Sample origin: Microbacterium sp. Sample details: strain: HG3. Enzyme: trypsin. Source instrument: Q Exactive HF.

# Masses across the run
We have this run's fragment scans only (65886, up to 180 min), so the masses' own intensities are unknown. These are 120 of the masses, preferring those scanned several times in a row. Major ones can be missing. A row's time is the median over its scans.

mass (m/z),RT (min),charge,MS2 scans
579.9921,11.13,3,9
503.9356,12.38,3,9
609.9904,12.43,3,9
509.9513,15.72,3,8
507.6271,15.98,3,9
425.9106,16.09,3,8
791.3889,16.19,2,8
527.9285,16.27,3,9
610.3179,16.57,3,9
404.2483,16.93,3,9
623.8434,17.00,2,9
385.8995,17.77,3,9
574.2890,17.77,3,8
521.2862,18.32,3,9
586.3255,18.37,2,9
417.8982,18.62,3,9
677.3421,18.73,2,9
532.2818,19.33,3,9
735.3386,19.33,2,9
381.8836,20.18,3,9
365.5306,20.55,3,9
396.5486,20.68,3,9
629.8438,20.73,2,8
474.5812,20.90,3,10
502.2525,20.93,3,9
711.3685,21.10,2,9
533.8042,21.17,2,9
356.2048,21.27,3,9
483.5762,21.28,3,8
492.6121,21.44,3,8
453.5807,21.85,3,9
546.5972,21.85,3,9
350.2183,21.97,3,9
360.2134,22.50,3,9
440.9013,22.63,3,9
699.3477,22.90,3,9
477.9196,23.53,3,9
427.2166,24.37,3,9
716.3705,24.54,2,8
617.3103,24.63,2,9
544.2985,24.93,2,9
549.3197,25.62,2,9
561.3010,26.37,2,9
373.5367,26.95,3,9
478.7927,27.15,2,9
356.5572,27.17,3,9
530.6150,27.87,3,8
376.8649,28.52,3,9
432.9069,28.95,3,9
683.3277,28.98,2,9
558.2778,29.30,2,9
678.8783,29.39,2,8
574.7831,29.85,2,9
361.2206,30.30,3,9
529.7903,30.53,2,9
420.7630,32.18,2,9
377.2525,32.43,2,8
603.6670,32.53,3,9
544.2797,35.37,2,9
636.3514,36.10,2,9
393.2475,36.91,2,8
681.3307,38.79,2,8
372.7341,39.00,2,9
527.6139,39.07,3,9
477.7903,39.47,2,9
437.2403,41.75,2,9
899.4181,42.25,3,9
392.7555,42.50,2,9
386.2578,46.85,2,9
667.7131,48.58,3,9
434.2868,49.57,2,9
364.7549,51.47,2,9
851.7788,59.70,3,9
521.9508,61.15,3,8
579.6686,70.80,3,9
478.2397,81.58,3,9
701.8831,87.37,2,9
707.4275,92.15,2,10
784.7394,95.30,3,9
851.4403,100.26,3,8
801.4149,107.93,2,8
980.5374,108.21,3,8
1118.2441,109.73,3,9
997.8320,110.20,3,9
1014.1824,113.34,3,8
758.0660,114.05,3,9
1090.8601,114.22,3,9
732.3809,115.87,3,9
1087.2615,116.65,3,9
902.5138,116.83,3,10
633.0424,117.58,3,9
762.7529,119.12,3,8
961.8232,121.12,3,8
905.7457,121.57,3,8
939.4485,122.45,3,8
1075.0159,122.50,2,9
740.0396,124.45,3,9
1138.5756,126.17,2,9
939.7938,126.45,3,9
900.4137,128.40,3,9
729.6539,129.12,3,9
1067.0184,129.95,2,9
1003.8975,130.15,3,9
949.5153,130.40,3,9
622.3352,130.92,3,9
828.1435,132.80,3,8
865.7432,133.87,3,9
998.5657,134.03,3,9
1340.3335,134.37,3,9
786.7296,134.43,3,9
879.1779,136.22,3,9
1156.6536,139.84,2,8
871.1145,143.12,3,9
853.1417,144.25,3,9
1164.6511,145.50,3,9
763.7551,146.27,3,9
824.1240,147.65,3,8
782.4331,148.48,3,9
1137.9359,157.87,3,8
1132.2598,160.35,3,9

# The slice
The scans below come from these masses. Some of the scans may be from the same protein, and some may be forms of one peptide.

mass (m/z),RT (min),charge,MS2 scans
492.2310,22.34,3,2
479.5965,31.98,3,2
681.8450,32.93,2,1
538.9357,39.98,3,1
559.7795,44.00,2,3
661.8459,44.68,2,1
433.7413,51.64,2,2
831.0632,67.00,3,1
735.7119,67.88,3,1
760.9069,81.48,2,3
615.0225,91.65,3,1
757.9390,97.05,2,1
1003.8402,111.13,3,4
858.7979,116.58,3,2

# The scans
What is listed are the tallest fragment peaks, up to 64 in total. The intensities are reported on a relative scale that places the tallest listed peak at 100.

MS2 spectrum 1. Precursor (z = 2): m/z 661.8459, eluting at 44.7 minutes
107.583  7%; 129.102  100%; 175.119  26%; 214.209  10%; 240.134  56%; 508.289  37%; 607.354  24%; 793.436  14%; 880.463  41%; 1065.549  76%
ID: EKGQSWVSFVR
Certainty: 99%
Fragment assignments:
107.583  7% <none>; 129.102  100% <none>; 175.119  26% <y1>; 214.209  10% <none>; 240.134  56% <b2-18>; 508.289  37% <y4>; 607.354  24% <y5>; 793.436  14% <y6>; 880.463  41% <y7>; 1065.549  76% <y9>

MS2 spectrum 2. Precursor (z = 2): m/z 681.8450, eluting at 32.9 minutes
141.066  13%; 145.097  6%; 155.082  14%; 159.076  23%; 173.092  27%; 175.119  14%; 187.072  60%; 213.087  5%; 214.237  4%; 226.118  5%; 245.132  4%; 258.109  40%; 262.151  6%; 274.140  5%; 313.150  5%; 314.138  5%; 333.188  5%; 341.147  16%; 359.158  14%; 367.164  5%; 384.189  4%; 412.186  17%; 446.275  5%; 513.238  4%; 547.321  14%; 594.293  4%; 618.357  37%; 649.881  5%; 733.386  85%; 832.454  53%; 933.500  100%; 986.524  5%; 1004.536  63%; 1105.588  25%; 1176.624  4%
ID: GEATATVDATLASR
Certainty: 99%
Fragment assignments:
141.066  13% <none>; 145.097  6% <internal AT-28>; 155.082  14% <internal AT-18>; 159.076  23% <a2>; 173.092  27% <internal AT>; 175.119  14% <y1>; 187.072  60% <b2>; 213.087  5% <none>; 214.237  4% <none>; 226.118  5% <none>; 245.132  4% <none>; 258.109  40% <b3>; 262.151  6% <y2>; 274.140  5% <internal TAT>; 313.150  5% <none>; 314.138  5% <none>; 333.188  5% <y3>; 341.147  16% <b4-18>; 359.158  14% <b4>; 367.164  5% <none>; 384.189  4% <none>; 412.186  17% <b5-18>; 446.275  5% <y4>; 513.238  4% <none>; 547.321  14% <y5>; 594.293  4% <none>; 618.357  37% <y6>; 649.881  5% <none>; 733.386  85% <y7>; 832.454  53% <y8>; 933.500  100% <y9>; 986.524  5% <y10-18>; 1004.536  63% <y10>; 1105.588  25% <y11>; 1176.624  4% <y12>

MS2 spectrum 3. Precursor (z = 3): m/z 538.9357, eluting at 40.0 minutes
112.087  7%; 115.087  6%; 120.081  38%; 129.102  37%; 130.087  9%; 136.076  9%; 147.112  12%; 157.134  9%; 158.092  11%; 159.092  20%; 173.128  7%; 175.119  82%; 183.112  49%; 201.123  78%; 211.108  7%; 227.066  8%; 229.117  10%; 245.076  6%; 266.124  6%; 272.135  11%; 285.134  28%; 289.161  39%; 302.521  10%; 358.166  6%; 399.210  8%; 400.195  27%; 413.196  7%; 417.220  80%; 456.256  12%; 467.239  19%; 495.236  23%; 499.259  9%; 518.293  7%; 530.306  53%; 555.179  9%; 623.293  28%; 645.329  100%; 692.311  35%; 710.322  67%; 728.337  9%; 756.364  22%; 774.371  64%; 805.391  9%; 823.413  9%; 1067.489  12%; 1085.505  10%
ID: EVFHQSLEDLQNR
Certainty: 99%
Fragment assignments:
112.087  7% <imm R-17>; 115.087  6% <none>; 120.081  38% <imm F>; 129.102  37% <none>; 130.087  9% <none>; 136.076  9% <none>; 147.112  12% <none>; 157.134  9% <none>; 158.092  11% <y1-17>; 159.092  20% <none>; 173.128  7% <none>; 175.119  82% <y1>; 183.112  49% <none>; 201.123  78% <a2>; 211.108  7% <b2-18>; 227.066  8% <internal ED-18>; 229.117  10% <b2>; 245.076  6% <internal ED>; 266.124  6% <internal HQ>; 272.135  11% <y2-17>; 285.134  28% <internal FH>; 289.161  39% <y2>; 302.521  10% <none>; 358.166  6% <none>; 399.210  8% <y3-18>; 400.195  27% <y3-17>; 413.196  7% <internal FHQ>; 417.220  80% <y3>; 456.256  12% <none>; 467.239  19% <none>; 495.236  23% <b4-18>; 499.259  9% <none>; 518.293  7% <none>; 530.306  53% <y4>; 555.179  9% <none>; 623.293  28% <b5-18>; 645.329  100% <y5>; 692.311  35% <none>; 710.322  67% <b6-18>; 728.337  9% <b6>; 756.364  22% <y6-18>; 774.371  64% <y6>; 805.391  9% <none>; 823.413  9% <b7-18>; 1067.489  12% <b9-18>; 1085.505  10% <b9>

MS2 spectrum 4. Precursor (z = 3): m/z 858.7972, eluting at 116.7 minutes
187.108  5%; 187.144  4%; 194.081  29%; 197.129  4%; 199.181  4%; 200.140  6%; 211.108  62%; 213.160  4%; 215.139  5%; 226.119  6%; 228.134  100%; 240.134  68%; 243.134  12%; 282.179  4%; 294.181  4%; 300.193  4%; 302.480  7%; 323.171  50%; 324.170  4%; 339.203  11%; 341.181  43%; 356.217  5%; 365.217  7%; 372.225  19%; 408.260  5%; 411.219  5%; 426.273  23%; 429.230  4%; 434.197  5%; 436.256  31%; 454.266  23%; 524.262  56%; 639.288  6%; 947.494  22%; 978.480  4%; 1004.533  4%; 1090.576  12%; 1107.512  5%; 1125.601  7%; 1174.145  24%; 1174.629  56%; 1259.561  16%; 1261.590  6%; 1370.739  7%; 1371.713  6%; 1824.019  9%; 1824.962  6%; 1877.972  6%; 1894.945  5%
ID: VQPAATLPTTLLMLETVRDWYR
Certainty: 60%
Also possible: none of these (40%)
Fragment assignments:
187.108  5% <none>; 187.144  4% <none>; 194.081  29% <none>; 197.129  4% <none>; 199.181  4% <none>; 200.140  6% <a2>; 211.108  62% <b2-17>; 213.160  4% <none>; 215.139  5% <none>; 226.119  6% <none>; 228.134  100% <b2>; 240.134  68% <internal PAA>; 243.134  12% <none>; 282.179  4% <none>; 294.181  4% <none>; 300.193  4% <none>; 302.480  7% <none>; 323.171  50% <none>; 324.170  4% <none>; 339.203  11% <none>; 341.181  43% <internal PAAT>; 356.217  5% <none>; 365.217  7% <none>; 372.225  19% <none>; 408.260  5% <none>; 411.219  5% <none>; 426.273  23% <none>; 429.230  4% <none>; 434.197  5% <none>; 436.256  31% <none>; 454.266  23% <internal PAATL>; 524.262  56% <y3>; 639.288  6% <y4>; 947.494  22% <y15^2>; 978.480  4% <y7-17>; 1004.533  4% <none>; 1090.576  12% <none>; 1107.512  5% <y8-17>; 1125.601  7% <y19^2>; 1174.145  24% <none>; 1174.629  56% <none>; 1259.561  16% <none>; 1261.590  6% <none>; 1370.739  7% <none>; 1371.713  6% <none>; 1824.019  9% <none>; 1824.962  6% <none>; 1877.972  6% <none>; 1894.945  5% <none>

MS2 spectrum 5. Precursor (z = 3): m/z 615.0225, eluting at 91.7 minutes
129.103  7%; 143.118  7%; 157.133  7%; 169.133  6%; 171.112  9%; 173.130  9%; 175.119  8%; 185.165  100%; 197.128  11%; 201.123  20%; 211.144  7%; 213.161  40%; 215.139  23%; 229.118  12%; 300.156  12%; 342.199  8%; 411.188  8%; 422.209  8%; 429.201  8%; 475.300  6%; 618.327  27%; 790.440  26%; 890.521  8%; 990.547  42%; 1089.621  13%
ID: LVEIADLVTVSIDKATR
Certainty: 90%
Fragment assignments:
129.103  7% <none>; 143.118  7% <none>; 157.133  7% <none>; 169.133  6% <none>; 171.112  9% <none>; 173.130  9% <internal VT-28>; 175.119  8% <y1>; 185.165  100% <a2>; 197.128  11% <none>; 201.123  20% <internal VT>; 211.144  7% <none>; 213.161  40% <b2>; 215.139  23% <none>; 229.118  12% <internal VE>; 300.156  12% <internal IAD>; 342.199  8% <b3>; 411.188  8% <none>; 422.209  8% <none>; 429.201  8% <none>; 475.300  6% <y4>; 618.327  27% <none>; 790.440  26% <y7>; 890.521  8% <none>; 990.547  42% <y9>; 1089.621  13% <y10>

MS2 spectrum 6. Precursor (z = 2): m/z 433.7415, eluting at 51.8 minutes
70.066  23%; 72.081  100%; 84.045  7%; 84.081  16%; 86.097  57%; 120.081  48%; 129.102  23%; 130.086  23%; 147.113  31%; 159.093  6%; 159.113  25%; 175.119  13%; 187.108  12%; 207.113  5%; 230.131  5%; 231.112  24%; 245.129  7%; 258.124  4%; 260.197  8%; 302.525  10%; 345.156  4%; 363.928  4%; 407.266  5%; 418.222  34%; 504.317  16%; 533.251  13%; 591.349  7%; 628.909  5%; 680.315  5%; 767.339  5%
ID: QFSPFLK
Certainty: 99%
Fragment assignments:
70.066  23% <imm P>; 72.081  100% <none>; 84.045  7% <imm Q-17>; 84.081  16% <imm K-17>; 86.097  57% <imm L/I>; 120.081  48% <imm F>; 129.102  23% <y1-18>; 130.086  23% <y1-17>; 147.113  31% <y1>; 159.093  6% <none>; 159.113  25% <none>; 175.119  13% <none>; 187.108  12% <none>; 207.113  5% <none>; 230.131  5% <none>; 231.112  24% <none>; 245.129  7% <internal PF>; 258.124  4% <b2-18>; 260.197  8% <y2>; 302.525  10% <none>; 345.156  4% <b3-18>; 363.928  4% <none>; 407.266  5% <y3>; 418.222  34% <none>; 504.317  16% <y4>; 533.251  13% <none>; 591.349  7% <y5>; 628.909  5% <none>; 680.315  5% <none>; 767.339  5% <none>

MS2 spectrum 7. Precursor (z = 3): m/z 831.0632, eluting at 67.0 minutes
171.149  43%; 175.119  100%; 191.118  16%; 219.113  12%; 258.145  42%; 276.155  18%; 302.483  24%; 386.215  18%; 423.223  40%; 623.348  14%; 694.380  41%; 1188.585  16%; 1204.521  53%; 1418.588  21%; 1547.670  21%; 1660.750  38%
ID: FADAIRNADDDVDELHATVFEK
Certainty: 90%
Fragment assignments:
171.149  43% <none>; 175.119  100% <none>; 191.118  16% <a2>; 219.113  12% <b2>; 258.145  42% <y2-18>; 276.155  18% <y2>; 302.483  24% <none>; 386.215  18% <none>; 423.223  40% <y3>; 623.348  14% <y5>; 694.380  41% <y6>; 1188.585  16% <y10>; 1204.521  53% <b11>; 1418.588  21% <none>; 1547.670  21% <b14>; 1660.750  38% <b15>

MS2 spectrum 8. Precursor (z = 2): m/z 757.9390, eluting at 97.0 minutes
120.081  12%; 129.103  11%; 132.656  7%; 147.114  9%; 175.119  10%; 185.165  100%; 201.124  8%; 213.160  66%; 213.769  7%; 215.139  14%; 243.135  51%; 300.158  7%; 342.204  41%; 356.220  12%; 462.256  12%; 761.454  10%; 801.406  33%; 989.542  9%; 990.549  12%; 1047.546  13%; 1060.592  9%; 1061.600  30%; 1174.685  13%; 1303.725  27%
Compared with scan 5, the neutral mass is about 328.18 Da lighter. Recurring here: that scan's b2 and b3. Moved by the same mass: that scan's y4 to 147.11 (y1 here), y7 to 462.26 (y4 here), y10 to 761.45 (y7 here).
ID: LVEIADLVTVSIDK
Certainty: 99%
Fragment assignments:
120.081  12% <none>; 129.103  11% <y1-18>; 132.656  7% <none>; 147.114  9% <y1>; 175.119  10% <none>; 185.165  100% <a2>; 201.124  8% <internal VT>; 213.160  66% <b2>; 213.769  7% <none>; 215.139  14% <internal EI-28>; 243.135  51% <internal EI>; 300.158  7% <internal IAD>; 342.204  41% <b3>; 356.220  12% <none>; 462.256  12% <y4>; 761.454  10% <y7>; 801.406  33% <none>; 989.542  9% <y9>; 990.549  12% <none>; 1047.546  13% <none>; 1060.592  9% <y10>; 1061.600  30% <none>; 1174.685  13% <none>; 1303.725  27% <none>

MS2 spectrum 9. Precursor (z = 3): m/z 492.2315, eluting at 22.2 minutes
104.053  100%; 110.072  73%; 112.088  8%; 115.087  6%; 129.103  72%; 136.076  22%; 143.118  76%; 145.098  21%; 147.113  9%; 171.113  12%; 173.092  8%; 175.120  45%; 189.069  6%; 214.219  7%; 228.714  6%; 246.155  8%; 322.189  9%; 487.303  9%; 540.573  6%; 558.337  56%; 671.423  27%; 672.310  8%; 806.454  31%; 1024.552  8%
ID: MGDM[+15.9949]SEHIAQLAR
Certainty: 85%
Also possible: M[+15.9949]GDMSEHIAQLAR (10%)
Positional isomers that this scan does not fully resolve.
Fragment assignments (top candidate):
104.053  100% <imm M>; 110.072  73% <imm H>; 112.088  8% <imm R-17>; 115.087  6% <none>; 129.103  72% <none>; 136.076  22% <none>; 143.118  76% <none>; 145.098  21% <none>; 147.113  9% <none>; 171.113  12% <none>; 173.092  8% <none>; 175.120  45% <y1>; 189.069  6% <b2>; 214.219  7% <none>; 228.714  6% <none>; 246.155  8% <y2>; 322.189  9% <internal HIA>; 487.303  9% <y4>; 540.573  6% <none>; 558.337  56% <y5>; 671.423  27% <y6>; 672.310  8% <y12^2>; 806.454  31% <none>; 1024.552  8% <y9>

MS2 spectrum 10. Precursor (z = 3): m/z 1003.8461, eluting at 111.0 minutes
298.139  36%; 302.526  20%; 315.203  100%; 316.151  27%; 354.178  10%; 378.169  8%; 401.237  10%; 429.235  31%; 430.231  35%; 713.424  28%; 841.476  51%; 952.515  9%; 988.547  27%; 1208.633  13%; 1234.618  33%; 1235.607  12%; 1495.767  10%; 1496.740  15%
ID: no reliable match

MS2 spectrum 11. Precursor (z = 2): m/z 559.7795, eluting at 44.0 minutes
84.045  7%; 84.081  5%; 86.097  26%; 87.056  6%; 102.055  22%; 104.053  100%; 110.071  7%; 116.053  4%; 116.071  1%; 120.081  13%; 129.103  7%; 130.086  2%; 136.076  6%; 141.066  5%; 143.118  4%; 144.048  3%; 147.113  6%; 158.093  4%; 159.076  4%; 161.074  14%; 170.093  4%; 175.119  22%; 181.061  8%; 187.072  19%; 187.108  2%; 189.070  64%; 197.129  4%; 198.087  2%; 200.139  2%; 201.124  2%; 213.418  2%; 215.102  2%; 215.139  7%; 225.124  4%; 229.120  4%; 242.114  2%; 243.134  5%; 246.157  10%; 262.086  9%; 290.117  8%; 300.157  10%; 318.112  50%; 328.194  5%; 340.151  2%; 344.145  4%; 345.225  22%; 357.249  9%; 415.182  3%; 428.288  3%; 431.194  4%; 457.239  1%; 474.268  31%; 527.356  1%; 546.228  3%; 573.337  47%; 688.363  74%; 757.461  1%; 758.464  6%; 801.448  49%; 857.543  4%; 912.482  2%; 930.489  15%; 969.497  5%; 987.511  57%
ID: MGELDVEVAR
Certainty: 99%
Fragment assignments:
84.045  7% <imm E-18>; 84.081  5% <none>; 86.097  26% <imm L/I>; 87.056  6% <none>; 102.055  22% <imm E>; 104.053  100% <imm M>; 110.071  7% <none>; 116.053  4% <none>; 116.071  1% <none>; 120.081  13% <none>; 129.103  7% <none>; 130.086  2% <none>; 136.076  6% <none>; 141.066  5% <none>; 143.118  4% <none>; 144.048  3% <none>; 147.113  6% <none>; 158.093  4% <y1-17>; 159.076  4% <internal GE-28>; 161.074  14% <a2>; 170.093  4% <none>; 175.119  22% <y1>; 181.061  8% <none>; 187.072  19% <internal GE>; 187.108  2% <internal DV-28>; 189.070  64% <b2>; 197.129  4% <none>; 198.087  2% <none>; 200.139  2% <none>; 201.124  2% <internal LD-28>; 213.418  2% <none>; 215.102  2% <internal DV>; 215.139  7% <internal EL-28>; 225.124  4% <internal EL-18>; 229.120  4% <internal LD>; 242.114  2% <none>; 243.134  5% <internal EL>; 246.157  10% <y2>; 262.086  9% <none>; 290.117  8% <a3>; 300.157  10% <internal GEL>; 318.112  50% <b3>; 328.194  5% <none>; 340.151  2% <none>; 344.145  4% <internal DVE>; 345.225  22% <y3>; 357.249  9% <none>; 415.182  3% <internal GELD>; 428.288  3% <none>; 431.194  4% <b4>; 457.239  1% <y4-17>; 474.268  31% <y4>; 527.356  1% <none>; 546.228  3% <b5>; 573.337  47% <y5>; 688.363  74% <y6>; 757.461  1% <none>; 758.464  6% <none>; 801.448  49% <y7>; 857.543  4% <none>; 912.482  2% <y8-18>; 930.489  15% <y8>; 969.497  5% <y9-18>; 987.511  57% <y9>

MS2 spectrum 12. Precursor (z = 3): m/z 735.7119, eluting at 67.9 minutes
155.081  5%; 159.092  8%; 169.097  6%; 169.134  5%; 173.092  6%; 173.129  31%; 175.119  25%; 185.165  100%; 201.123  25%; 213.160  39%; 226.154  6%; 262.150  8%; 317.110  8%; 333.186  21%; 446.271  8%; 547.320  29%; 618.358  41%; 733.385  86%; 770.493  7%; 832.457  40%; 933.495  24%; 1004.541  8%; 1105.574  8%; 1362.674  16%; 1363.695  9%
Against scan 2, the neutral mass is about 842.44 Da heavier. Recurring here: scan 2's y4, y5, y6, y7, y8, y9, y10 and y11.
ID: VLSDNWKGEATATVDATLASR
Certainty: 99%
Fragment assignments:
155.081  5% <internal AT-18>; 159.092  8% <imm W>; 169.097  6% <none>; 169.134  5% <none>; 173.092  6% <internal AT>; 173.129  31% <internal LS-28>; 175.119  25% <y1>; 185.165  100% <a2>; 201.123  25% <internal LS>; 213.160  39% <b2>; 226.154  6% <none>; 262.150  8% <y2>; 317.110  8% <internal SDN>; 333.186  21% <y3>; 446.271  8% <y4>; 547.320  29% <y5>; 618.358  41% <y6>; 733.385  86% <y7>; 770.493  7% <none>; 832.457  40% <y8>; 933.495  24% <y9>; 1004.541  8% <y10>; 1105.574  8% <y11>; 1362.674  16% <y14>; 1363.695  9% <none>

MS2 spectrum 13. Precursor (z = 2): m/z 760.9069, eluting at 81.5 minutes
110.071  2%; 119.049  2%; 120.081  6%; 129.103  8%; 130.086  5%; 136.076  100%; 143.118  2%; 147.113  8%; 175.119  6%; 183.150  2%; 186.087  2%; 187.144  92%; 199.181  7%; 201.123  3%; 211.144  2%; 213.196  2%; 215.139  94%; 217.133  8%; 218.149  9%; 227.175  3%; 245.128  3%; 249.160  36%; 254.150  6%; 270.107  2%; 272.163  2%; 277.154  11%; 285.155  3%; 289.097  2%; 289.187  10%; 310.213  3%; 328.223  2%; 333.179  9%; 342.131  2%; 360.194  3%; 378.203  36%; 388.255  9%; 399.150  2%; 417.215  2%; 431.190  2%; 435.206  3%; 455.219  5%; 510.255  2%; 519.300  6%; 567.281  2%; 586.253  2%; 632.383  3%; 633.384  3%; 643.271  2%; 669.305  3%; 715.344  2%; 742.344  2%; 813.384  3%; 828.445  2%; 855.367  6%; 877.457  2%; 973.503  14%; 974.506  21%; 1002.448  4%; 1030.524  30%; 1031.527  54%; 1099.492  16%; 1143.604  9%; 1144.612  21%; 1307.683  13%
ID: TLYLGPDELMVAAK
Certainty: 99%
Fragment assignments:
110.071  2% <none>; 119.049  2% <none>; 120.081  6% <none>; 129.103  8% <y1-18>; 130.086  5% <y1-17>; 136.076  100% <imm Y>; 143.118  2% <none>; 147.113  8% <y1>; 175.119  6% <none>; 183.150  2% <none>; 186.087  2% <none>; 187.144  92% <a2>; 199.181  7% <none>; 201.123  3% <y2-17>; 211.144  2% <none>; 213.196  2% <none>; 215.139  94% <b2>; 217.133  8% <none>; 218.149  9% <y2>; 227.175  3% <none>; 245.128  3% <none>; 249.160  36% <internal LY-28>; 254.150  6% <none>; 270.107  2% <internal GPD>; 272.163  2% <y3-17>; 277.154  11% <internal LY>; 285.155  3% <none>; 289.097  2% <none>; 289.187  10% <y3>; 310.213  3% <none>; 328.223  2% <none>; 333.179  9% <none>; 342.131  2% <internal PDE>; 360.194  3% <b3-18>; 378.203  36% <b3>; 388.255  9% <y4>; 399.150  2% <internal GPDE>; 417.215  2% <none>; 431.190  2% <none>; 435.206  3% <none>; 455.219  5% <none>; 510.255  2% <none>; 519.300  6% <y5>; 567.281  2% <none>; 586.253  2% <internal PDELM>; 632.383  3% <y6>; 633.384  3% <none>; 643.271  2% <none>; 669.305  3% <none>; 715.344  2% <none>; 742.344  2% <none>; 813.384  3% <none>; 828.445  2% <none>; 855.367  6% <none>; 877.457  2% <none>; 973.503  14% <y9>; 974.506  21% <none>; 1002.448  4% <none>; 1030.524  30% <y10>; 1031.527  54% <none>; 1099.492  16% <none>; 1143.604  9% <y11>; 1144.612  21% <none>; 1307.683  13% <none>

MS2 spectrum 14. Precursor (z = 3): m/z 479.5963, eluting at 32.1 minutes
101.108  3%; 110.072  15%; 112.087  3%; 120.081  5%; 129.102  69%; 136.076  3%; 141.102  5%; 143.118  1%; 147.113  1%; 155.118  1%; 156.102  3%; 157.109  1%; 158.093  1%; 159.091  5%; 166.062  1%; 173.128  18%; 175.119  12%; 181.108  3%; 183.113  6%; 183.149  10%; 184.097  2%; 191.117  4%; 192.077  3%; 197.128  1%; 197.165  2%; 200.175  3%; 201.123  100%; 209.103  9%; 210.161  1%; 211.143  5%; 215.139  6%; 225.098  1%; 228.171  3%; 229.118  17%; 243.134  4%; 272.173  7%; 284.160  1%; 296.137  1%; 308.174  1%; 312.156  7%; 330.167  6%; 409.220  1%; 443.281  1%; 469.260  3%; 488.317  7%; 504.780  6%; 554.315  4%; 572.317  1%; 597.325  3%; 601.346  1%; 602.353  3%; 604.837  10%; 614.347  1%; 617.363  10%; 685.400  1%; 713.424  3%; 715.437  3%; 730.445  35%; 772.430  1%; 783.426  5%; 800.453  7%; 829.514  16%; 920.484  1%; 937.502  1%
ID: DLTVAHSVWRPR
Certainty: 99%
Fragment assignments:
101.108  3% <none>; 110.072  15% <imm H>; 112.087  3% <imm R-17>; 120.081  5% <none>; 129.102  69% <none>; 136.076  3% <none>; 141.102  5% <none>; 143.118  1% <none>; 147.113  1% <none>; 155.118  1% <none>; 156.102  3% <none>; 157.109  1% <y1-18>; 158.093  1% <y1-17>; 159.091  5% <imm W>; 166.062  1% <none>; 173.128  18% <none>; 175.119  12% <y1>; 181.108  3% <internal AH-28>; 183.113  6% <none>; 183.149  10% <none>; 184.097  2% <none>; 191.117  4% <none>; 192.077  3% <none>; 197.128  1% <internal LT-18>; 197.165  2% <none>; 200.175  3% <none>; 201.123  100% <a2>; 209.103  9% <internal AH>; 210.161  1% <none>; 211.143  5% <none>; 215.139  6% <internal LT>; 225.098  1% <internal HS>; 228.171  3% <none>; 229.118  17% <b2>; 243.134  4% <none>; 272.173  7% <y2>; 284.160  1% <none>; 296.137  1% <internal AHS>; 308.174  1% <internal VAH>; 312.156  7% <b3-18>; 330.167  6% <b3>; 409.220  1% <internal TVAH>; 443.281  1% <none>; 469.260  3% <y7^2>; 488.317  7% <none>; 504.780  6% <y8^2>; 554.315  4% <y9^2>; 572.317  1% <none>; 597.325  3% <y4-17>; 601.346  1% <none>; 602.353  3% <none>; 604.837  10% <y10^2>; 614.347  1% <y4>; 617.363  10% <none>; 685.400  1% <none>; 713.424  3% <y5>; 715.437  3% <none>; 730.445  35% <none>; 772.430  1% <none>; 783.426  5% <y6-17>; 800.453  7% <y6>; 829.514  16% <none>; 920.484  1% <y7-17>; 937.502  1% <y7>
Looks chimeric with: KVLELSLR/2 at m/z 479.31, with b2 at 228.17; y4 at 488.32; y5 at 617.36; y6 at 730.45; y7 at 829.51

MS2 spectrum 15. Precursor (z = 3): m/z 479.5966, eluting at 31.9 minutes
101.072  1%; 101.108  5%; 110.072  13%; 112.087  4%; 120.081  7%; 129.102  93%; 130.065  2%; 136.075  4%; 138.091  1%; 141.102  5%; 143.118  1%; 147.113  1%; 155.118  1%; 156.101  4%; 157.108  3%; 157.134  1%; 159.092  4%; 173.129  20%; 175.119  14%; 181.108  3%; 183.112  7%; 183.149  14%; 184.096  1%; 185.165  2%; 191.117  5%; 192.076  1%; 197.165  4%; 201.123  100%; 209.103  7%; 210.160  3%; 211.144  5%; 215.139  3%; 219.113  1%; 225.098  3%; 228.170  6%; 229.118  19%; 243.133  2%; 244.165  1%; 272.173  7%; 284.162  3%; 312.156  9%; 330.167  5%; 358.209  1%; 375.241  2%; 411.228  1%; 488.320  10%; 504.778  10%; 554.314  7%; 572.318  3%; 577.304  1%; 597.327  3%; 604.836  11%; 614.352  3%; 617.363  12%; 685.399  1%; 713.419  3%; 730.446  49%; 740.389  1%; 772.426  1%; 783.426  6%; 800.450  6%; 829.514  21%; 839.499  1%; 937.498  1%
The same precursor as scan 14 and at about the same time. Recurring here: scan 14's y2, y4, y5, y6, y7, y8^2, y9^2 and y10^2.
ID: DLTVAHSVWRPR
Certainty: 99%
Fragment assignments:
101.072  1% <none>; 101.108  5% <none>; 110.072  13% <imm H>; 112.087  4% <imm R-17>; 120.081  7% <none>; 129.102  93% <none>; 130.065  2% <none>; 136.075  4% <none>; 138.091  1% <none>; 141.102  5% <none>; 143.118  1% <none>; 147.113  1% <none>; 155.118  1% <none>; 156.101  4% <none>; 157.108  3% <y1-18>; 157.134  1% <none>; 159.092  4% <imm W>; 173.129  20% <none>; 175.119  14% <y1>; 181.108  3% <internal AH-28>; 183.112  7% <none>; 183.149  14% <none>; 184.096  1% <none>; 185.165  2% <none>; 191.117  5% <none>; 192.076  1% <none>; 197.165  4% <none>; 201.123  100% <a2>; 209.103  7% <internal AH>; 210.160  3% <none>; 211.144  5% <none>; 215.139  3% <internal LT>; 219.113  1% <none>; 225.098  3% <internal HS>; 228.170  6% <none>; 229.118  19% <b2>; 243.133  2% <none>; 244.165  1% <none>; 272.173  7% <y2>; 284.162  3% <none>; 312.156  9% <b3-18>; 330.167  5% <b3>; 358.209  1% <none>; 375.241  2% <none>; 411.228  1% <b4-18>; 488.320  10% <none>; 504.778  10% <y8^2>; 554.314  7% <y9^2>; 572.318  3% <none>; 577.304  1% <none>; 597.327  3% <y4-17>; 604.836  11% <y10^2>; 614.352  3% <y4>; 617.363  12% <none>; 685.399  1% <none>; 713.419  3% <y5>; 730.446  49% <none>; 740.389  1% <none>; 772.426  1% <none>; 783.426  6% <y6-17>; 800.450  6% <y6>; 829.514  21% <none>; 839.499  1% <none>; 937.498  1% <y7>
Looks chimeric with: KVLELSLR/2 at m/z 479.31, with b2 at 228.17; y4 at 488.32; y5 at 617.36; y6 at 730.45; y7 at 829.51

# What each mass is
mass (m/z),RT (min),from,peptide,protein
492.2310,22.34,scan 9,MGDM[+15.9949]SEHIAQLAR (site uncertain),Phosphate-specific transport system accessory protein PhoU (A0A4Y4B596)
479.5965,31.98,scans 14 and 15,DLTVAHSVWRPR,-
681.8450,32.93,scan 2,GEATATVDATLASR,Phosphate-specific transport system accessory protein PhoU (A0A4Y4B596)
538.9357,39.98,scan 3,EVFHQSLEDLQNR,Phosphate-specific transport system accessory protein PhoU (A0A4Y4B596)
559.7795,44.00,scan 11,MGELDVEVAR,Phosphate-specific transport system accessory protein PhoU (A0A4Y4B596)
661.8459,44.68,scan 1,EKGQSWVSFVR,Cation diffusion facilitator family transporter (A0ACD4B7Z8)
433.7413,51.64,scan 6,QFSPFLK,-
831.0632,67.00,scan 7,FADAIRNADDDVDELHATVFEK,Phosphate-specific transport system accessory protein PhoU (A0A4Y4B596)
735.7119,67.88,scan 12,VLSDNWKGEATATVDATLASR,Phosphate-specific transport system accessory protein PhoU (A0A4Y4B596)
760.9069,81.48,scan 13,TLYLGPDELMVAAK,Cation diffusion facilitator family transporter (A0ACD4B7Z8)
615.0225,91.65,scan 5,LVEIADLVTVSIDKATR,Phosphate-specific transport system accessory protein PhoU (A0A4Y4B596)
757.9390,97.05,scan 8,LVEIADLVTVSIDK,Phosphate-specific transport system accessory protein PhoU (A0A4Y4B596)
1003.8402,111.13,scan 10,no label,-
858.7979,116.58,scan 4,VQPAATLPTTLLMLETVRDWYR (uncertain),-

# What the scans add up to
- Scans 1 and 13: 2 peptides of Cation diffusion facilitator family transporter (NMQ05_03605, A0ACD4B7Z8, Microbacterium maritypicum). These scans cover residues 144-154 and 251-264 of its 323 residues.
- Scans 2, 3, 5, 7, 8, 9, 11 and 12: 8 peptides of Phosphate-specific transport system accessory protein PhoU (MLI01_05350, A0A4Y4B596, Microbacterium maritypicum). These scans cover residues 7-36, 97-109, 128-137 and 150-192 of its 240 residues.